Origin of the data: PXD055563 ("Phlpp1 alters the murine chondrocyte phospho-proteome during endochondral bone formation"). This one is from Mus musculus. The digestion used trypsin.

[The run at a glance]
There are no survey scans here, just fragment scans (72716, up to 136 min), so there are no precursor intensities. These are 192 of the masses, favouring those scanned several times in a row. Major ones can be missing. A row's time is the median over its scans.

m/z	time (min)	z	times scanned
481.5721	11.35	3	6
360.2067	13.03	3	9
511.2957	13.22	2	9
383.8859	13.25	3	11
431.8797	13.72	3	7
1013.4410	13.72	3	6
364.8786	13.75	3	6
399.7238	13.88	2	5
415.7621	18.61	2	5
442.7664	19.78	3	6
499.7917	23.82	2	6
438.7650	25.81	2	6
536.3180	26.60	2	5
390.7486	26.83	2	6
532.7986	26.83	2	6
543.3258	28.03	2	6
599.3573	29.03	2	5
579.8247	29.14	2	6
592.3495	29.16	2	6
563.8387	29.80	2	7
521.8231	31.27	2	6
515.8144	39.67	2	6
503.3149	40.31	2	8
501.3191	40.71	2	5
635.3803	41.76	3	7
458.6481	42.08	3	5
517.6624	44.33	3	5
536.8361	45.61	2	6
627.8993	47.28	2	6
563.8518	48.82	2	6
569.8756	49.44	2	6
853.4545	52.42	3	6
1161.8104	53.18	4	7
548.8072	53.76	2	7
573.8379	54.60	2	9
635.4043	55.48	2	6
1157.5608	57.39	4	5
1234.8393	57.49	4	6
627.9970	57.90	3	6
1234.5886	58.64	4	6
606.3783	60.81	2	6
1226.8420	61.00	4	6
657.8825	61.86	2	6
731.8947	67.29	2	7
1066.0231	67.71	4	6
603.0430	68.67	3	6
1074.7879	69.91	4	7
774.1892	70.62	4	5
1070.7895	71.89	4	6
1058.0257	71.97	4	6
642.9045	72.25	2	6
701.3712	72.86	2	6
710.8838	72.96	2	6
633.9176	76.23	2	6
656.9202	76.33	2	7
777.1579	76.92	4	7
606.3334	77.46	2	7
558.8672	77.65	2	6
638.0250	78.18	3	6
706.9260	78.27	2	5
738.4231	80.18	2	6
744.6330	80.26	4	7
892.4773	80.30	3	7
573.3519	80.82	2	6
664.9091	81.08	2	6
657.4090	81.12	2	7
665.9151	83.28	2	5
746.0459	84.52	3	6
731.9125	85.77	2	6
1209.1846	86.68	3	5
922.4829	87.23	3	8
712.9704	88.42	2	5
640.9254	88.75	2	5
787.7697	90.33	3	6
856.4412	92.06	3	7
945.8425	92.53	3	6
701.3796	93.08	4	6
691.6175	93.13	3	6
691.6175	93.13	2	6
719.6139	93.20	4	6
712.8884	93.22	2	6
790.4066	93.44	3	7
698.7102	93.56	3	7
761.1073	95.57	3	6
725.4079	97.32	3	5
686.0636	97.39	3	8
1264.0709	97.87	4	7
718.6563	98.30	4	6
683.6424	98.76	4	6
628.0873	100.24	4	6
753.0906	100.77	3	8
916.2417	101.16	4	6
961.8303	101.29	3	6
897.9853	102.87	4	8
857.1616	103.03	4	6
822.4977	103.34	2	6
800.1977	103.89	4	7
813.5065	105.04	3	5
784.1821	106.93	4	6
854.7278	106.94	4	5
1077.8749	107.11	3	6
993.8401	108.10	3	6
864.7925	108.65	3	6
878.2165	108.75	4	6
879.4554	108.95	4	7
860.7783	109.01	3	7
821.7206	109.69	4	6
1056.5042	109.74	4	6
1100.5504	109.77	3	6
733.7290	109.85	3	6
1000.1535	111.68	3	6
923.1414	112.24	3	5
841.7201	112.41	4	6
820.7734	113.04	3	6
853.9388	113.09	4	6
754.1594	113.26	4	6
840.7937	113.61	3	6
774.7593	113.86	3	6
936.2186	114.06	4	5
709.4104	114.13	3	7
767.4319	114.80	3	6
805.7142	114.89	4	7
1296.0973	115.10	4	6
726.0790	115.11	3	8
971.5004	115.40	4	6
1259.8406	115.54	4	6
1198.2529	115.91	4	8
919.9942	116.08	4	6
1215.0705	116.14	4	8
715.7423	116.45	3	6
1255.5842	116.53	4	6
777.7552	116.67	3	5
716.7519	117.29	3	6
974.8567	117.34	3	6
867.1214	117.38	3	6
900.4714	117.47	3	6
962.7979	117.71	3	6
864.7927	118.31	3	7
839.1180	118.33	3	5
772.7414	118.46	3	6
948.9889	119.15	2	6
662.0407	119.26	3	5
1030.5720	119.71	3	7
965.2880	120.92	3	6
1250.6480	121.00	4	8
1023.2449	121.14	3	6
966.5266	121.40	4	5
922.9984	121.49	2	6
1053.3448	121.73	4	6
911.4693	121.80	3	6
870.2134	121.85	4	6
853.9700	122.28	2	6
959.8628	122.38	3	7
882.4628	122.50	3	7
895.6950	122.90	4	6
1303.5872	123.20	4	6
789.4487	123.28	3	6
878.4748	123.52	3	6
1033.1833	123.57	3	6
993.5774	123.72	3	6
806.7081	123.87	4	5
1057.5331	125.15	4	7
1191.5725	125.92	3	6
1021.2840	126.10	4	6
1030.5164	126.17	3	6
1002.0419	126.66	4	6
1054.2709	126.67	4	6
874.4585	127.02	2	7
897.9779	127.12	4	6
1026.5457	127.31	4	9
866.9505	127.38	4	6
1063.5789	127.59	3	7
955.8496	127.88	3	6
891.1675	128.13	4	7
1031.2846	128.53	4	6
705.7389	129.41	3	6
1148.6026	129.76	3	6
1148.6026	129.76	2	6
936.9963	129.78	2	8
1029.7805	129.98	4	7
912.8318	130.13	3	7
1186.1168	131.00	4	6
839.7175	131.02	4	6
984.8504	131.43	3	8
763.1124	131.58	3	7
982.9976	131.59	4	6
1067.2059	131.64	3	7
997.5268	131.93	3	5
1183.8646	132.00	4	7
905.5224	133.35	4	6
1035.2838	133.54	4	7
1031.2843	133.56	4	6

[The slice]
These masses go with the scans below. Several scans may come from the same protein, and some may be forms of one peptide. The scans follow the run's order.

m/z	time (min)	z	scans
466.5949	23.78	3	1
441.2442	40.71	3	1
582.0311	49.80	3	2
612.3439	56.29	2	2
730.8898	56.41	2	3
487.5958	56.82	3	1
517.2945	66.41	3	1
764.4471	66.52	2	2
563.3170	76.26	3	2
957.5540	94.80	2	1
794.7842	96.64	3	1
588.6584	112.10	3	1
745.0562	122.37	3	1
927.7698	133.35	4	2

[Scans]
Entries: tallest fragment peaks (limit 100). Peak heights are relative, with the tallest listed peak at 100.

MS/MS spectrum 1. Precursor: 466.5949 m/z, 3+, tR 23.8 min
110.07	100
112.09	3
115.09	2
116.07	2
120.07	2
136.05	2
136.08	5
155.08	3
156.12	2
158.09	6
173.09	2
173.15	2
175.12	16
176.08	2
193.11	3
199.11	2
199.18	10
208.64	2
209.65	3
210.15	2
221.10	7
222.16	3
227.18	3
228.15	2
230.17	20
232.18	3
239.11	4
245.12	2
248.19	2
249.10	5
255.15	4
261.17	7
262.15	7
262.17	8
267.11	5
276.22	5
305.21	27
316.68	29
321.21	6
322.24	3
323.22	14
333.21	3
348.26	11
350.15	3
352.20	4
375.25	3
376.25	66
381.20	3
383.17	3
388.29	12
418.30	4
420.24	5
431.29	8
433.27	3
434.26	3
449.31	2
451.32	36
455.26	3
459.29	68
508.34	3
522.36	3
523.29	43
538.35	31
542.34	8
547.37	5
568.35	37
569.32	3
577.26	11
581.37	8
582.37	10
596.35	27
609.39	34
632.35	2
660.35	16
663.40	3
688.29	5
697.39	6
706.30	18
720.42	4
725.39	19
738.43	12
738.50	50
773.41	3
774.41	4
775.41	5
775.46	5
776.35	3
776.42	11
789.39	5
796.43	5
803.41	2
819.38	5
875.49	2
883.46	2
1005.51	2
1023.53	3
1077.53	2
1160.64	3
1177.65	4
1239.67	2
Labelled peaks:
* 110.07 = immonium H
* 459.29 = b2-CH4SO
* 376.25 = b1
* 523.29 = b2
* 451.32 = y1
* 609.39 = y3
* 538.35 = y2
* 305.21 = tag ion
* 596.35 = b3-CH4SO
* 725.39 = b4-CH4SO
* 660.35 = b3
* 738.43 = y4
* 348.26 = a1
* 261.17 = y2-NH3++
* 789.39 = b4
* 796.43 = b5-CH4SO
* 720.42 = y4-H2O
* 883.46 = b6-CH4SO
* 632.35 = a3
* 875.49 = y5
Top candidate: [+304.2071]-AM[+15.9949]HEASK[+304.2071] (confidence 99%)
Protein: Myc box-dependent-interacting protein 1 (Bin1, O08539)

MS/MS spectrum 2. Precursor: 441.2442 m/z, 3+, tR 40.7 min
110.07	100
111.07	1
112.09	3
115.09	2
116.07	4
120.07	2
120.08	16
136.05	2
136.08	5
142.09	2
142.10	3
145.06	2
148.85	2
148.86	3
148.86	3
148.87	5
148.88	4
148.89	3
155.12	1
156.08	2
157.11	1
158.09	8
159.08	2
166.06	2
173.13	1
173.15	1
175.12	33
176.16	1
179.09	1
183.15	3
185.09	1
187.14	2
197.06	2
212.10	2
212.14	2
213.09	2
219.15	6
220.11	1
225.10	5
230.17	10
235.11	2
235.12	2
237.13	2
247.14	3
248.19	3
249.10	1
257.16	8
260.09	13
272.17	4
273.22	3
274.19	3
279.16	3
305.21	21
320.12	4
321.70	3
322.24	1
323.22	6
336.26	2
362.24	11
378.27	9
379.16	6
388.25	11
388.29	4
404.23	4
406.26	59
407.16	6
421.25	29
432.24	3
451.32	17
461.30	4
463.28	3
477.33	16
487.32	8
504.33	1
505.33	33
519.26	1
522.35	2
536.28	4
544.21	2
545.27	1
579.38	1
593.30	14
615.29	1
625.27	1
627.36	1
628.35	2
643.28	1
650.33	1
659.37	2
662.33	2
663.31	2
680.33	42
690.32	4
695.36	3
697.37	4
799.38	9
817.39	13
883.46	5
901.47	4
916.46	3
Labelled peaks:
* 110.07 = immonium H
* 406.26 = b1
* 680.33 = y6
* 175.12 = y1
* 505.33 = b2
* 421.25 = y3
* 305.21 = tag ion
* 120.08 = immonium F
* 477.33 = a2
* 593.30 = y5
* 817.39 = y7
* 260.09 = internal SGD
* 799.38 = y7-H2O
* 378.27 = a1
* 257.16 = y2-NH3
* 158.09 = y1-NH3
* 487.32 = b2-H2O
* 219.15 = internal FV-CO
* 407.16 = internal SGDF
* 225.10 = internal HS
* 883.46 = b6-H2O
* 901.47 = b6
* 320.12 = internal GDF
* 404.23 = y3-NH3
* 536.28 = y4
* 112.09 = immonium R-NH3
* 274.19 = y2
* 247.14 = internal FV
* 321.70 = b3++
* 916.46 = y8
* 145.06 = internal SG
* 662.33 = y6-H2O
* 237.13 = internal VH
* 663.31 = y6-NH3
* 157.11 = y1-H2O
* 519.26 = y4-NH3
Top candidate: [+304.2071]-TVHSGDFVR (confidence 99%)
Protein: Peptidyl-prolyl cis-trans isomerase FKBP9 (Fkbp9, Q9Z247)

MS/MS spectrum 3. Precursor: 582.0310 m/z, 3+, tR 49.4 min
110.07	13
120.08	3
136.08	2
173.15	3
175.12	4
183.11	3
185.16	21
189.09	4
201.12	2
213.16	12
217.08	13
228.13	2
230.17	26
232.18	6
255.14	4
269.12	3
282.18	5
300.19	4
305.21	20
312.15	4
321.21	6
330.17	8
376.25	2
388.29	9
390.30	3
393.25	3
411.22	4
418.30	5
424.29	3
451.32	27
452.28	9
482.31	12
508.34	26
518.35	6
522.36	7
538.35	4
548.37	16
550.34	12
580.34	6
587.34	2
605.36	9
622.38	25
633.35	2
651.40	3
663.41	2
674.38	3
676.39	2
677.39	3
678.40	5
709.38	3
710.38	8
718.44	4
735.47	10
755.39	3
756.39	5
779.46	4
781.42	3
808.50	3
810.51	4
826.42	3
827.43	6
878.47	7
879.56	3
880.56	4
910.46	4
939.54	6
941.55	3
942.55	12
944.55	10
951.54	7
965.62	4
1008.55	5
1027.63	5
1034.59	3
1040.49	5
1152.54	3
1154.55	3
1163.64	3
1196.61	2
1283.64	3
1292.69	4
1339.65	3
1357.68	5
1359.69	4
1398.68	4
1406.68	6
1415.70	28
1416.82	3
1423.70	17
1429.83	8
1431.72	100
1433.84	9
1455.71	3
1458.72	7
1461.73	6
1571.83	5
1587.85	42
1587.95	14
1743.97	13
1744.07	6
Labelled peaks:
* 451.32 = y1
* 305.21 = tag ion
* 522.36 = y2
* 1744.07 = p
* 418.30 = b1
* 779.46 = y4
* 965.62 = b3
* 390.30 = a1
* 651.40 = y3
Top candidate: [+304.2071]-LK[+304.2071]DQEAK[+304.2071] (confidence 90%)
Protein: Peptidyl-prolyl cis-trans isomerase FKBP9 (Fkbp9, Q9Z247) (or a close relative)

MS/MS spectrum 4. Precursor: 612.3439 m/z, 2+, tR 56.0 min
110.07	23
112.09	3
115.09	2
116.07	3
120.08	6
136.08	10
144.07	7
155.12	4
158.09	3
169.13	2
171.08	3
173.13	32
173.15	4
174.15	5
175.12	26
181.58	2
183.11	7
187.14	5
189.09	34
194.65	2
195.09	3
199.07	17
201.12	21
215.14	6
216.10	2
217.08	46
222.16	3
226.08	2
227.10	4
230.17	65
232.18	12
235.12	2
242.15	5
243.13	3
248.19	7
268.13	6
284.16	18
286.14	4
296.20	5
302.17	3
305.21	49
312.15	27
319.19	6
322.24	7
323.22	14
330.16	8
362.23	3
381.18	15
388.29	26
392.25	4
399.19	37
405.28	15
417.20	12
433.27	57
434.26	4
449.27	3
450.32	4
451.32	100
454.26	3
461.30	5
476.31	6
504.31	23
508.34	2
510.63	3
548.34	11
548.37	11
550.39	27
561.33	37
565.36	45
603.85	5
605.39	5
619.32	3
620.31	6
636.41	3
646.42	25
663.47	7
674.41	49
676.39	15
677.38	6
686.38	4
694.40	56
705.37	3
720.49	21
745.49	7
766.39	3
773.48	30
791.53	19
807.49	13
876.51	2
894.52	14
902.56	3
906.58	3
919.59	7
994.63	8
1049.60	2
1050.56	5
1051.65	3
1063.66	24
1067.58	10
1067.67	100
Labelled peaks:
* 451.32 = y1
* 694.40 = y3
* 305.21 = tag ion
* 217.08 = b2
* 565.36 = y2
* 399.19 = b4-H2O
* 189.09 = a2
* 312.15 = b3-H2O
* 504.31 = y6++
* 199.07 = b2-H2O
* 676.39 = y3-H2O
* 894.52 = y5
* 807.49 = y4
* 417.20 = b4
* 548.34 = y2-NH3
* 330.16 = b3
* 677.38 = y3-NH3
* 302.17 = a3
* 876.51 = y5-H2O
Top candidate: DTISIENK[+304.2071] (confidence 99%)
Protein: Peptidyl-prolyl cis-trans isomerase FKBP9 (Fkbp9, Q9Z247)

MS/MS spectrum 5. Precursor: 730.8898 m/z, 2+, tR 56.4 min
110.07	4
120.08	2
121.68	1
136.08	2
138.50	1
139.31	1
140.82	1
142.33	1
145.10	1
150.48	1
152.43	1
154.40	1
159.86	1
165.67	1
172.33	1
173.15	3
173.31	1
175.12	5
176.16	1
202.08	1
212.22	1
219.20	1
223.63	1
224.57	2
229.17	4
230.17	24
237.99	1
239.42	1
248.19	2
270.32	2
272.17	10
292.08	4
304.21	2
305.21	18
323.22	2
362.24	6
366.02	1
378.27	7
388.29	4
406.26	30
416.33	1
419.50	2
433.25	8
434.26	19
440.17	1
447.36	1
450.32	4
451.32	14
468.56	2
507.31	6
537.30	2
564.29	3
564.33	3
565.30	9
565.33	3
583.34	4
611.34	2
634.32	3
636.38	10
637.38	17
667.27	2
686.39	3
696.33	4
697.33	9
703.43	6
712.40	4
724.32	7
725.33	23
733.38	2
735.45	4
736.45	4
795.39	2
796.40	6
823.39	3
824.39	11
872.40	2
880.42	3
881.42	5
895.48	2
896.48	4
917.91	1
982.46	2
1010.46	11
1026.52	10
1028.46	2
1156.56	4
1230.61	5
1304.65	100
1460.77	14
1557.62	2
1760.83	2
Labelled peaks:
* 406.26 = a1
* 725.33 = b3
* 434.26 = b1
* 305.21 = tag ion
* 637.38 = y3
* 1460.77 = p
* 451.32 = y1
* 1010.46 = b6
* 824.39 = b4
* 565.30 = b2
* 697.33 = a3
* 796.40 = a4
* 881.42 = b5
* 896.48 = y5
* 736.45 = y4
* 537.30 = a2
* 982.46 = a6
Top candidate: [+304.2071]-EMC[+57.0215]VGEK[+304.2071] (confidence 99%)
Protein: Peptidyl-prolyl cis-trans isomerase FKBP9 (Fkbp9, Q9Z247)

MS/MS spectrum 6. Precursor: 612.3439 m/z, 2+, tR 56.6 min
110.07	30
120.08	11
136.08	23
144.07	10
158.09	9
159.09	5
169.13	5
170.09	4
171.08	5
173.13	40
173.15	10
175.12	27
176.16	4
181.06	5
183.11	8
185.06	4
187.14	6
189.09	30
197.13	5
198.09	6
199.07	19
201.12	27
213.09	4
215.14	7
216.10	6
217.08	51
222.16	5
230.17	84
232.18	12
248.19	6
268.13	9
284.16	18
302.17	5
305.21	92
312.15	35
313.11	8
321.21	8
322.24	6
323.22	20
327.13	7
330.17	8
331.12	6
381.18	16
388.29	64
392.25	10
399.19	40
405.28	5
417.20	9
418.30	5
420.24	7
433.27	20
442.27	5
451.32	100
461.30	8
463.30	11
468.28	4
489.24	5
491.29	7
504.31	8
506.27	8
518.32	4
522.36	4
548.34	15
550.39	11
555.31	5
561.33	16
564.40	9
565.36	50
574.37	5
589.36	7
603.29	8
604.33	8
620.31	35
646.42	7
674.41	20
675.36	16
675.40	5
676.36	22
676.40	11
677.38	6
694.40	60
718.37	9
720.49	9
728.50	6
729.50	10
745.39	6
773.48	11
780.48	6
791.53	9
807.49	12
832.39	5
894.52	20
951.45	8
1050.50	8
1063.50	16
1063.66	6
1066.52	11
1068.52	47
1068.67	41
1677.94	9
Same precursor as scan 4. Recurring here: that scan's b3, b4, y1, y2, y3, y4, y5 and y6++.
Labelled peaks:
* 451.32 = y1
* 305.21 = tag ion
* 694.40 = y3
* 217.08 = b2
* 565.36 = y2
* 399.19 = b4-H2O
* 312.15 = b3-H2O
* 189.09 = a2
* 894.52 = y5
* 199.07 = b2-H2O
* 548.34 = y2-NH3
* 807.49 = y4
* 676.40 = y3-H2O
* 417.20 = b4
* 330.17 = b3
* 504.31 = y6++
* 677.38 = y3-NH3
* 302.17 = a3
Top candidate: DTISIENK[+304.2071] (confidence 99%)
Protein: Peptidyl-prolyl cis-trans isomerase FKBP9 (Fkbp9, Q9Z247)

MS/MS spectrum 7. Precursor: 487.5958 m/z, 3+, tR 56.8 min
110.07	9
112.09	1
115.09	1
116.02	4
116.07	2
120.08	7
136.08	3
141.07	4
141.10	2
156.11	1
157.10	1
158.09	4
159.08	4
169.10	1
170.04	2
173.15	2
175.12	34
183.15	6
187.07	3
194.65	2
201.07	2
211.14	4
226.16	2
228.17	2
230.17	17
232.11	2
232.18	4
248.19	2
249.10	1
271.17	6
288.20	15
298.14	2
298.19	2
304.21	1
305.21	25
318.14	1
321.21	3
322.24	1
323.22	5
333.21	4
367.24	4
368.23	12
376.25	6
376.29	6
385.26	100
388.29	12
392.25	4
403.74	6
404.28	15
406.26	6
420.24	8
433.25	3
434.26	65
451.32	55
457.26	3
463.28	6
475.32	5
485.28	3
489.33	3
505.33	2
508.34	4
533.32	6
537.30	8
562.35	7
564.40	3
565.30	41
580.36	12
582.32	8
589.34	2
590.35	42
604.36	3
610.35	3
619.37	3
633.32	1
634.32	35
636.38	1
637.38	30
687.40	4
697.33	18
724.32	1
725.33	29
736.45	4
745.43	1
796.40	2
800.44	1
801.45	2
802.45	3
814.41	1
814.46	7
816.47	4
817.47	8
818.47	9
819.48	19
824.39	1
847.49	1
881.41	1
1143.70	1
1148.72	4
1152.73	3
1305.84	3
The same neutral mass as scan 5, in a different charge state and at about the same time. The peaks in common include that scan's b1, b2, b3, b4, b5, y1, y3 and y4.
Labelled peaks:
* 434.26 = b1
* 451.32 = y1
* 565.30 = b2
* 637.38 = y3
* 725.33 = b3
* 305.21 = tag ion
* 697.33 = a3
* 580.36 = y2
* 537.30 = a2
* 562.35 = y2-H2O
* 406.26 = a1
* 736.45 = y4
* 619.37 = y3-H2O
* 226.16 = y1++
* 796.40 = a4
* 824.39 = b4
* 881.41 = b5
Top candidate: [+304.2071]-EMC[+57.0215]VGEK[+304.2071] (confidence 99%)
Protein: Peptidyl-prolyl cis-trans isomerase FKBP9 (Fkbp9, Q9Z247)

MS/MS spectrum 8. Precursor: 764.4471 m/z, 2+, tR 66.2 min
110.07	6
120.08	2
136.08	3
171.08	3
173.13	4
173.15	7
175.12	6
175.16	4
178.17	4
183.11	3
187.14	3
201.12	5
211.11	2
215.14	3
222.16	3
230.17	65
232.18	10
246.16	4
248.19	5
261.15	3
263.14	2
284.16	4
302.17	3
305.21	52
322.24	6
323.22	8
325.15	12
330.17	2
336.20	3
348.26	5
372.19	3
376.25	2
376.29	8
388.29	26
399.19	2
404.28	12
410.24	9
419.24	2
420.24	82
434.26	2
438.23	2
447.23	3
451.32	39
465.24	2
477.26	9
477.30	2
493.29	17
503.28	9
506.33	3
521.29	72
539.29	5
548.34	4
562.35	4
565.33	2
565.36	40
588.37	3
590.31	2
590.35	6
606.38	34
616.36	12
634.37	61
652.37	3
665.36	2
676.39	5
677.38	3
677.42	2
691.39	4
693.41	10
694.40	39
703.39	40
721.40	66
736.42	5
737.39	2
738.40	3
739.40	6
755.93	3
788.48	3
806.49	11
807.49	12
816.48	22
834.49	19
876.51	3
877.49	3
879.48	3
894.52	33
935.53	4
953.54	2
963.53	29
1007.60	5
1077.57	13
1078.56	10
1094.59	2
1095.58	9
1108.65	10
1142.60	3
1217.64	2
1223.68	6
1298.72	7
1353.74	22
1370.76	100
Against scan 4, the neutral mass is about 304.21 Da heavier. Recurring here: that scan's y1, y2, y3, y4 and y5. Moved by the same mass: that scan's b2 to 521.29, b3 to 634.37, b4 to 721.40.
Labelled peaks:
* 420.24 = b1
* 521.29 = b2
* 721.40 = b4
* 634.37 = b3
* 305.21 = tag ion
* 565.36 = y2
* 703.39 = b4-H2O
* 451.32 = y1
* 694.40 = y3
* 606.38 = a3
* 894.52 = y5
* 963.53 = b6
* 816.48 = b5-H2O
* 834.49 = b5
* 493.29 = a2
* 1077.57 = b7
* 616.36 = b3-H2O
* 807.49 = y4
* 806.49 = a5
* 1108.65 = y7
* 693.41 = a4
* 503.28 = b2-H2O
* 676.39 = y3-H2O
* 201.12 = internal IS
* 1007.60 = y6
* 284.16 = internal TIS-H2O
* 548.34 = y2-NH3
* 173.13 = internal IS-CO
* 935.53 = a6
* 215.14 = internal TI
* 677.38 = y3-NH3
* 183.11 = internal IS-H2O
* 187.14 = internal TI-CO
* 302.17 = internal TIS
* 876.51 = y5-H2O
* 877.49 = y5-NH3
* 755.93 = p-NH3++
* 330.17 = internal SIE
Top candidate: [+304.2071]-DTISIENK[+304.2071] (confidence 99%)
Protein: Peptidyl-prolyl cis-trans isomerase FKBP9 (Fkbp9, Q9Z247)

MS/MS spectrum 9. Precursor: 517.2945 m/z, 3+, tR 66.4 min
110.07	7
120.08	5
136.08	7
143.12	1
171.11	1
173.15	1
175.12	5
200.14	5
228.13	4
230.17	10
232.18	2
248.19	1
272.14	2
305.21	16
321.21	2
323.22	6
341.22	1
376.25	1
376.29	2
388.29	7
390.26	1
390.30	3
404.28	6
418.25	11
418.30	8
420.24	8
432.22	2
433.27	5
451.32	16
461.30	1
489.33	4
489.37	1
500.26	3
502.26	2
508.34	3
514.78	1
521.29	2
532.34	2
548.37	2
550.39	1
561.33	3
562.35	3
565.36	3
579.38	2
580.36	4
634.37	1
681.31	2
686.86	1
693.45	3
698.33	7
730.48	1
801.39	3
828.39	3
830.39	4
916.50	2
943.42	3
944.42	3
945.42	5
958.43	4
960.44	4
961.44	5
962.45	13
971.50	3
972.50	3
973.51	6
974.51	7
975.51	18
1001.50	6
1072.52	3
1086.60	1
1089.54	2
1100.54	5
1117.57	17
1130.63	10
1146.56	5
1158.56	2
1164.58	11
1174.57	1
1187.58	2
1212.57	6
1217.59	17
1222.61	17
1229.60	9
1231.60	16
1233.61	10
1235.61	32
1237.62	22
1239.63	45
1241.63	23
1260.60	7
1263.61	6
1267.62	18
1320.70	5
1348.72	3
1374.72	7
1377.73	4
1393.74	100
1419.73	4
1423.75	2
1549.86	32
Labelled peaks:
* 1549.86 = p
* 451.32 = y1
* 305.21 = tag ion
* 1130.63 = y7
* 420.24 = b1
* 565.36 = y2
* 521.29 = b2
* 916.50 = y5
* 634.37 = b3
Top candidate: [+304.2071]-DTISIENK[+304.2071], carrying a sodium ion in place of a proton (+21.982 Da) at an undetermined site (confidence 40%)
Protein: Peptidyl-prolyl cis-trans isomerase FKBP9 (Fkbp9, Q9Z247), if the peptide is right

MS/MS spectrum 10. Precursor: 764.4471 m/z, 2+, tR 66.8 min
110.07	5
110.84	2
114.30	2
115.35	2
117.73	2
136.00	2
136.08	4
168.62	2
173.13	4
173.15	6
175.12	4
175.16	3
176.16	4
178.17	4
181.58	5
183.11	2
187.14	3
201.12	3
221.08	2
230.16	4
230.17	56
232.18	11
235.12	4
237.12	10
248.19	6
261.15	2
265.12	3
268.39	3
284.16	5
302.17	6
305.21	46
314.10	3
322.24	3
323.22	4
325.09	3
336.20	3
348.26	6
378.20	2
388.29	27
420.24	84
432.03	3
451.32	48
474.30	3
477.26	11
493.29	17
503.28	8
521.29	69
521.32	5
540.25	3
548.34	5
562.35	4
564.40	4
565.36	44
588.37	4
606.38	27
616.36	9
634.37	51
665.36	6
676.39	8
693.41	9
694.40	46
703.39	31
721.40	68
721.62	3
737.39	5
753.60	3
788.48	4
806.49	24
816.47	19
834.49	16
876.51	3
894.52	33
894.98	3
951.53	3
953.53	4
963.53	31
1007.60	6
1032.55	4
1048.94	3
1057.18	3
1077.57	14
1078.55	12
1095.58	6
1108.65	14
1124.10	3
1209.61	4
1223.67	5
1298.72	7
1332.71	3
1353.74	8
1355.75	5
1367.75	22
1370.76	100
Same precursor as scan 8. The peaks in common include that scan's b6, b7, y1, y2, y3, y5, y6 and y7.
Labelled peaks:
* 420.24 = b1
* 521.29 = b2
* 721.40 = b4
* 634.37 = b3
* 451.32 = y1
* 305.21 = tag ion
* 694.40 = y3
* 565.36 = y2
* 894.52 = y5
* 703.39 = b4-H2O
* 963.53 = b6
* 606.38 = a3
* 806.49 = a5
* 816.47 = b5-H2O
* 493.29 = a2
* 834.49 = b5
* 1077.57 = b7
* 1108.65 = y7
* 616.36 = b3-H2O
* 693.41 = a4
* 676.39 = y3-H2O
* 503.28 = b2-H2O
* 1007.60 = y6
* 302.17 = internal TIS
* 548.34 = y2-NH3
* 284.16 = internal TIS-H2O
* 173.13 = internal IS-CO
* 876.51 = y5-H2O
* 201.12 = internal IS
* 183.11 = internal IS-H2O
Top candidate: [+304.2071]-DTISIENK[+304.2071] (confidence 99%)
Protein: Peptidyl-prolyl cis-trans isomerase FKBP9 (Fkbp9, Q9Z247)

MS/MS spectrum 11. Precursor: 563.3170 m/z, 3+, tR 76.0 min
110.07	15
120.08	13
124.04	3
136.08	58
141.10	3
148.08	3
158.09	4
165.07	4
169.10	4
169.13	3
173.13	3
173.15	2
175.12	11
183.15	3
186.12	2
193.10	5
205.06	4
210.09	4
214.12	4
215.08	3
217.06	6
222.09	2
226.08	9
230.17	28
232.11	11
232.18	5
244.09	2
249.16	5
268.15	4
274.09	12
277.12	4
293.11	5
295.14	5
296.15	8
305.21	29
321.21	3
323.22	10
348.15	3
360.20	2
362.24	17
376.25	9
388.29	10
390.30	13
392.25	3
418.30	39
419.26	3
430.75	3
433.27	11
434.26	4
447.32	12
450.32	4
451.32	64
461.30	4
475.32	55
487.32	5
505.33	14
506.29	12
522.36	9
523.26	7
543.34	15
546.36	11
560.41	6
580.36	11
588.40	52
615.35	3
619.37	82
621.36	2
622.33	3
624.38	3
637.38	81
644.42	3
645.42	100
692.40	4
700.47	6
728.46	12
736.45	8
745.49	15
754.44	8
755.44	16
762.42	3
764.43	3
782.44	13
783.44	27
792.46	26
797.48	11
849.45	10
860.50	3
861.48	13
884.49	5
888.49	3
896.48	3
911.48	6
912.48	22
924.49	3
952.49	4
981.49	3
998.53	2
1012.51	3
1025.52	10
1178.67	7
Labelled peaks:
* 645.42 = b4
* 619.37 = y3-H2O
* 637.38 = y3
* 451.32 = y1
* 475.32 = b2
* 588.40 = b3
* 305.21 = tag ion
* 792.46 = b5
* 362.24 = b1
* 728.46 = b5-CH4SO
* 447.32 = a2
* 580.36 = y2
* 736.45 = y4
* 560.41 = a3
* 952.49 = b6
* 205.06 = internal GM[+15.9949]
* 924.49 = a6
* 896.48 = y5
* 888.49 = b6-CH4SO
Top candidate: [+304.2071]-GLLGM[+15.9949]C[+57.0215]VGEK[+304.2071] (confidence 99%)
Protein: Peptidyl-prolyl cis-trans isomerase FKBP9 (Fkbp9, Q9Z247)

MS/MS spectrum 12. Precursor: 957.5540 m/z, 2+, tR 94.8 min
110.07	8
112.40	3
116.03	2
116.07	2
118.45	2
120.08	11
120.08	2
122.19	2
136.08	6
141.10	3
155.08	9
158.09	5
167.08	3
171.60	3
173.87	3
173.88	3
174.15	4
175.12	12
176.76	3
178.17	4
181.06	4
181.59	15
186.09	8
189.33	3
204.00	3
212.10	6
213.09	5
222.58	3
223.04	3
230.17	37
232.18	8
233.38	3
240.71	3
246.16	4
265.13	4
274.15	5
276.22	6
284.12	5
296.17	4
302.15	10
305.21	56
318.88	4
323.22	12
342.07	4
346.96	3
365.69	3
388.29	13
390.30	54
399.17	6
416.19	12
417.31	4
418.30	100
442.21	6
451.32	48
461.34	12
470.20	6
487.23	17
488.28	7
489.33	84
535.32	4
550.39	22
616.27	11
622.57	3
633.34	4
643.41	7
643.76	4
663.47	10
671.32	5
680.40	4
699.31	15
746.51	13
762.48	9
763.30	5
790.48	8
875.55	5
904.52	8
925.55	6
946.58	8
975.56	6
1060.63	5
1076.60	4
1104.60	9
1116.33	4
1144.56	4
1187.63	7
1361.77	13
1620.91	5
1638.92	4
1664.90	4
Labelled peaks:
* 418.30 = b1
* 489.33 = b2
* 305.21 = tag ion
* 390.30 = a1
* 451.32 = y1
* 550.39 = y2
* 487.23 = internal PGFNA
* 746.51 = y4-CH4SO
* 1361.77 = y10-CH4SO
* 416.19 = internal PGFN
* 461.34 = a2
* 120.08 = immonium F
* 616.27 = internal PGFNAE
* 302.15 = internal PGF
* 663.47 = y3
* 1104.60 = b8
* 762.48 = a5
* 155.08 = internal PG
* 186.09 = internal NA
* 904.52 = b6
* 790.48 = b5
* 946.58 = y6-CH4SO
* 643.41 = b4
* 1187.63 = b9-CH4SO
* 975.56 = b7
* 925.55 = p-CH4SO++
* 875.55 = y5-CH4SO
* 1060.63 = y7-CH4SO
* 158.09 = internal NA-CO
* 1076.60 = a8
Top candidate: [+304.2071]-LAPGFNAEM[+15.9949]IVK[+304.2071] (confidence 99%)
Protein: Peptidyl-prolyl cis-trans isomerase FKBP9 (Fkbp9, Q9Z247)

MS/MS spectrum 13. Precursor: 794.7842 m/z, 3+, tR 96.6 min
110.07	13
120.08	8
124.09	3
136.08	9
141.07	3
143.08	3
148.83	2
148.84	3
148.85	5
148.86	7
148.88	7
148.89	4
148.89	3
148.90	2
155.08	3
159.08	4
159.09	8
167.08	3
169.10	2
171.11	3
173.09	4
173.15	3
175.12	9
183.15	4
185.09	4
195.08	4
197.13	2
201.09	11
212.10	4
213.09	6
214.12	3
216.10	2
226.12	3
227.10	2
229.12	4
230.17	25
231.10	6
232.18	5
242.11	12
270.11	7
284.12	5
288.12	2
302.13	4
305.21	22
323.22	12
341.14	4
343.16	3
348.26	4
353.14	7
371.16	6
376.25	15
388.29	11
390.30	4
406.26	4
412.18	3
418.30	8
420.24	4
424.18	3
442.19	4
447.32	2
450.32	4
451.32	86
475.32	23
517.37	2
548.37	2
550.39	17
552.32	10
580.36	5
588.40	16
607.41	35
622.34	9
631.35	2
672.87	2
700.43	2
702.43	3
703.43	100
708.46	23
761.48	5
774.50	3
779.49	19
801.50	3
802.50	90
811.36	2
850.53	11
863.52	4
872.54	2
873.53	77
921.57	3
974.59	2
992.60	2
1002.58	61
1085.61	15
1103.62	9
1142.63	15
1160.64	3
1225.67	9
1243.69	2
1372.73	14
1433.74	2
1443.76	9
Labelled peaks:
* 703.43 = b4
* 802.50 = b5
* 451.32 = y1
* 873.53 = b6
* 1002.58 = b7
* 607.41 = y3
* 475.32 = b2
* 708.46 = y4
* 305.21 = tag ion
* 779.49 = y5
* 550.39 = y2
* 588.40 = b3
* 1085.61 = b8-H2O
* 376.25 = b1
* 1142.63 = b9-H2O
* 1372.73 = b11-H2O
* 201.09 = internal AE
* 850.53 = y6
* 552.32 = y9-H2O++
* 1103.62 = b8
* 1443.76 = b12-H2O
* 270.11 = internal ETG-H2O
* 231.10 = internal ET
* 213.09 = internal ET-H2O
* 761.48 = y5-H2O
* 284.12 = internal AET-H2O
* 173.09 = internal AT
* 159.08 = internal TG
* 302.13 = internal AET
* 348.26 = a1
* 229.12 = internal LD
* 921.57 = y7
* 343.16 = internal EAAA
* 1160.64 = b9
* 155.08 = internal AT-H2O
* 143.08 = internal AA
* 214.12 = internal AAA
* 171.11 = internal VA
* 774.50 = a5
* 141.07 = internal TG-H2O
* 974.59 = y8-H2O
* 992.60 = y8
* 631.35 = y11-H2O++
* 288.12 = internal ETG
* 1243.69 = b10-H2O
* 447.32 = a2
Top candidate: [+304.2071]-AVLDVAETGTEAAAATGVK[+304.2071] (confidence 99%)
Protein: Serine protease inhibitor A3N (Serpina3n, Q91WP6)

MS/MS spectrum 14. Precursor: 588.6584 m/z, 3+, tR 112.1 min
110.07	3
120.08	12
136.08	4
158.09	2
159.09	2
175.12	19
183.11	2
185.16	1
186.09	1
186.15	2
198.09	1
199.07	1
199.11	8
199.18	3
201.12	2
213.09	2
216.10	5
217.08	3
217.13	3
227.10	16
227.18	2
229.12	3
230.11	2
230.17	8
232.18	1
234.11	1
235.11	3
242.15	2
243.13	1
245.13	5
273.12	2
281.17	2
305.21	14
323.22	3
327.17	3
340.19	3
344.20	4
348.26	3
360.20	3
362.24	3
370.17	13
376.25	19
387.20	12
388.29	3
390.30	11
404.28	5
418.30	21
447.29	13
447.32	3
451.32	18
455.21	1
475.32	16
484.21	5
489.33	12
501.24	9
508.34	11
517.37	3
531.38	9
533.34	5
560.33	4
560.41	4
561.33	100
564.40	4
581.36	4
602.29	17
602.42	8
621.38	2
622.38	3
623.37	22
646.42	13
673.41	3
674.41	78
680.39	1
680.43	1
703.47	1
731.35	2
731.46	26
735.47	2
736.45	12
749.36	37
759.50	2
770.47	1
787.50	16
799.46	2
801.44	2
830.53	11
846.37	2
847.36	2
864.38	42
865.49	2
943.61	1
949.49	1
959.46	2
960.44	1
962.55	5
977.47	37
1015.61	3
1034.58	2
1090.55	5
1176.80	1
Labelled peaks:
* 561.33 = b3
* 674.41 = b4
* 864.38 = y7
* 749.36 = y6
* 977.47 = y8
* 376.25 = b1
* 175.12 = y1
* 602.29 = y5
* 787.50 = b5
* 305.21 = tag ion
* 370.17 = y3-NH3
* 447.29 = b2
* 646.42 = a4
* 120.08 = immonium F
* 387.20 = y3
* 501.24 = y4
* 533.34 = a3
* 484.21 = y4-NH3
* 1090.55 = y9
* 216.10 = internal TN
* 1015.61 = b7
* 199.18 = internal LL-CO
* 229.12 = internal LD
* 348.26 = a1
* 846.37 = y7-H2O
* 201.12 = internal LD-CO
* 959.46 = y8-H2O
* 731.35 = y6-H2O
* 759.50 = a5
* 158.09 = y1-NH3
* 847.36 = y7-NH3
* 273.12 = y2-NH3
* 213.09 = internal PD
* 227.18 = internal LL
* 960.44 = y8-NH3
* 770.47 = b5-NH3
* 186.09 = internal AN
* 198.09 = internal TN-H2O
Top candidate: [+304.2071]-AANLLLDFTNPDR (confidence 99%)
Protein: Serine/threonine-protein kinase VRK2 (Vrk2, Q8BN21)

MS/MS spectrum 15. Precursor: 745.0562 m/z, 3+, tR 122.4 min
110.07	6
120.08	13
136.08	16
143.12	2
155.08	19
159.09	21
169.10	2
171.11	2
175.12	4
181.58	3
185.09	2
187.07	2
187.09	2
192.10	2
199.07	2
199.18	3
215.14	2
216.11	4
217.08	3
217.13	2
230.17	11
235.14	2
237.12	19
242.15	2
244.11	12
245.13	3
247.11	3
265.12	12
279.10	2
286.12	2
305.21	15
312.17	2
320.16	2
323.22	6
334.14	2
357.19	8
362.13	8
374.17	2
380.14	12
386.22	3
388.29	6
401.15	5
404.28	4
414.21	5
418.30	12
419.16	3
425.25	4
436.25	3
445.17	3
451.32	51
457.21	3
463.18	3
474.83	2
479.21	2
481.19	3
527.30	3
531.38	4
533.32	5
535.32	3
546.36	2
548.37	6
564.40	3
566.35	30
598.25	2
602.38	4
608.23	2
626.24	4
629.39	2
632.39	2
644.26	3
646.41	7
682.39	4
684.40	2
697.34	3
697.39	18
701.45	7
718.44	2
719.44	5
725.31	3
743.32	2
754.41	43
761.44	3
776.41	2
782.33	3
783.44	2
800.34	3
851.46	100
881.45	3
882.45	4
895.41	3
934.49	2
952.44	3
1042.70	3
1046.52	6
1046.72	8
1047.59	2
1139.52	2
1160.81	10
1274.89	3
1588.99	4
Labelled peaks:
* 851.46 = y5
* 451.32 = y1
* 754.41 = y4
* 566.35 = y2
* 159.09 = immonium W
* 155.08 = internal PG
* 237.12 = a2
* 697.39 = y3
* 136.08 = immonium Y
* 305.21 = tag ion
* 244.11 = internal GW
* 265.12 = b2
* 380.14 = b3
* 357.19 = internal IGW
* 362.13 = b3-H2O
* 401.15 = internal PGMD
* 414.21 = internal GIGW
* 216.11 = internal GW-CO
* 626.24 = b5-H2O
* 463.18 = b4-H2O
* 481.19 = b4
* 800.34 = b7
* 217.08 = internal DT
* 782.33 = b7-H2O
* 895.41 = b8-H2O
* 644.26 = b5
* 952.44 = b9-H2O
* 725.31 = b6-H2O
* 247.11 = b2-H2O
* 743.32 = b6
* 279.10 = internal YD
* 286.12 = internal PGM
* 479.21 = internal DTYV
* 171.11 = internal GI
* 320.16 = internal YVG
* 143.12 = internal GI-CO
* 199.07 = internal DT-H2O
Top candidate: TYDTYVGIGWLIPGMDK[+304.2071] (confidence 99%)
Protein: Peptidyl-prolyl cis-trans isomerase FKBP9 (Fkbp9, Q9Z247)

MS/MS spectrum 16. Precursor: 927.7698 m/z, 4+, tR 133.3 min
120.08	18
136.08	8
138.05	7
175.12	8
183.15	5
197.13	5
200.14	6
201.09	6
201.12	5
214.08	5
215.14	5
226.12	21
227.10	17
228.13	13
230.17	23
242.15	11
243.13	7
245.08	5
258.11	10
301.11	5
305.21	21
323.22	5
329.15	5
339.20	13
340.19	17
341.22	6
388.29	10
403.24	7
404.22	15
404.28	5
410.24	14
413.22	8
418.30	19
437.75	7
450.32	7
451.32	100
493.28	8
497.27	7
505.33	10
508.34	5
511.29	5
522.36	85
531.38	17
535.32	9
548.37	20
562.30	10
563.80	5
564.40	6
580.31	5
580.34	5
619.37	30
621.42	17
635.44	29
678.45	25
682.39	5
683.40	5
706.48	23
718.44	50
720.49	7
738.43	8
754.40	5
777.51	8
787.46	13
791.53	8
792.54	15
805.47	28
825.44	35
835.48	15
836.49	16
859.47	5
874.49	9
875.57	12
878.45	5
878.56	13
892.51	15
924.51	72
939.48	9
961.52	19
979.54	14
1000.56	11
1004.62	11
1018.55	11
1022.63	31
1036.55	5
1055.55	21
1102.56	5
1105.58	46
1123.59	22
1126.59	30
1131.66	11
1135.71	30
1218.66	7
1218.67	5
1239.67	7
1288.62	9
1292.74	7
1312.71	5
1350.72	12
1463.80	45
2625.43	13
Labelled peaks:
* 451.32 = y1
* 522.36 = y2
* 718.44 = b4
* 1105.58 = b9-H2O
* 1463.80 = b12
* 619.37 = b3
* 635.44 = y3
* 805.47 = b5
* 706.48 = y4
* 1123.59 = b9
* 226.12 = internal PQ
* 305.21 = tag ion
* 418.30 = b1
* 961.52 = b7-H2O
* 892.51 = b6
* 979.54 = b7
* 410.24 = internal PQLA
* 787.46 = b5-H2O
* 228.13 = internal IN
* 878.56 = y6
* 339.20 = internal PQL
* 1350.72 = b11
* 242.15 = internal QL
* 1018.55 = b8-H2O
* 505.33 = b2
* 874.49 = b6-H2O
* 777.51 = y5
* 243.13 = internal LE
* 1292.74 = y10
* 200.14 = internal IN-CO
* 201.09 = internal AE
* 341.22 = internal INL
* 197.13 = internal TL-H2O
* 511.29 = internal PQLAT
* 215.14 = internal TL
* 245.08 = internal ED
* 1218.67 = b10-H2O
* 1036.55 = b8
* 201.12 = internal SI
Top candidate: [+304.2071]-LSNVSSSGSINLLESPQLATLAEDVTAALAK[+304.2071] (confidence 99%)
Protein: Microtubule-associated protein 2 (Map2, P20357)
Likely co-fragmented peptide: [+304.2071]-LLFITEIPELILEDPSEAK[+304.2071] (3+, m/z 926.87): b2 531.38, b3 678.45, y4 738.43, b4 791.53, y5 835.48

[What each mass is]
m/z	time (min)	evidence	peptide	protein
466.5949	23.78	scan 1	[+304.2071]-AM[+15.9949]HEASK[+304.2071]	Bin1
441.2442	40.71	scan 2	[+304.2071]-TVHSGDFVR	Fkbp9
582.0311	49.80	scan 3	[+304.2071]-LK[+304.2071]DQEAK[+304.2071]	Fkbp9 (or a close relative)
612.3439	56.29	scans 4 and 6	DTISIENK[+304.2071]	Fkbp9
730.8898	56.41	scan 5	[+304.2071]-EMC[+57.0215]VGEK[+304.2071]	Fkbp9
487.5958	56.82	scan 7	[+304.2071]-EMC[+57.0215]VGEK[+304.2071]	Fkbp9
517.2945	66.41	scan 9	[+304.2071]-DTISIENK[+304.2071] with a sodium ion in place of a proton (+21.982 Da); the site is not settled (only a guess)	Fkbp9, if the peptide is right
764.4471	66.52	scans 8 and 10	[+304.2071]-DTISIENK[+304.2071]	Fkbp9
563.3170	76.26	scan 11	[+304.2071]-GLLGM[+15.9949]C[+57.0215]VGEK[+304.2071]	Fkbp9
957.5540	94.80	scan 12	[+304.2071]-LAPGFNAEM[+15.9949]IVK[+304.2071]	Fkbp9
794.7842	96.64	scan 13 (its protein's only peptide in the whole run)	[+304.2071]-AVLDVAETGTEAAAATGVK[+304.2071]	Serpina3n (rests on one peptide)
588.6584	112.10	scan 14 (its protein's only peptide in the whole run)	[+304.2071]-AANLLLDFTNPDR	Vrk2 (rests on one peptide)
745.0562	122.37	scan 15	TYDTYVGIGWLIPGMDK[+304.2071]	Fkbp9
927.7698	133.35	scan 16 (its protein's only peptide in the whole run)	[+304.2071]-LSNVSSSGSINLLESPQLATLAEDVTAALAK[+304.2071]	Map2 (rests on one peptide)

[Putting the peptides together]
- Scans 2, 3, 4, 5, 6, 7, 8, 10, 11, 12 and 15: 7 peptides of Peptidyl-prolyl cis-trans isomerase FKBP9 (Fkbp9, Q9Z247). These scans cover residues 50-58, 192-218, 258-265, 435-441, 528-539 and 560-566 of its 570 residues. 1 of the peptides could also come from a close relative. Scan 9 may belong here too.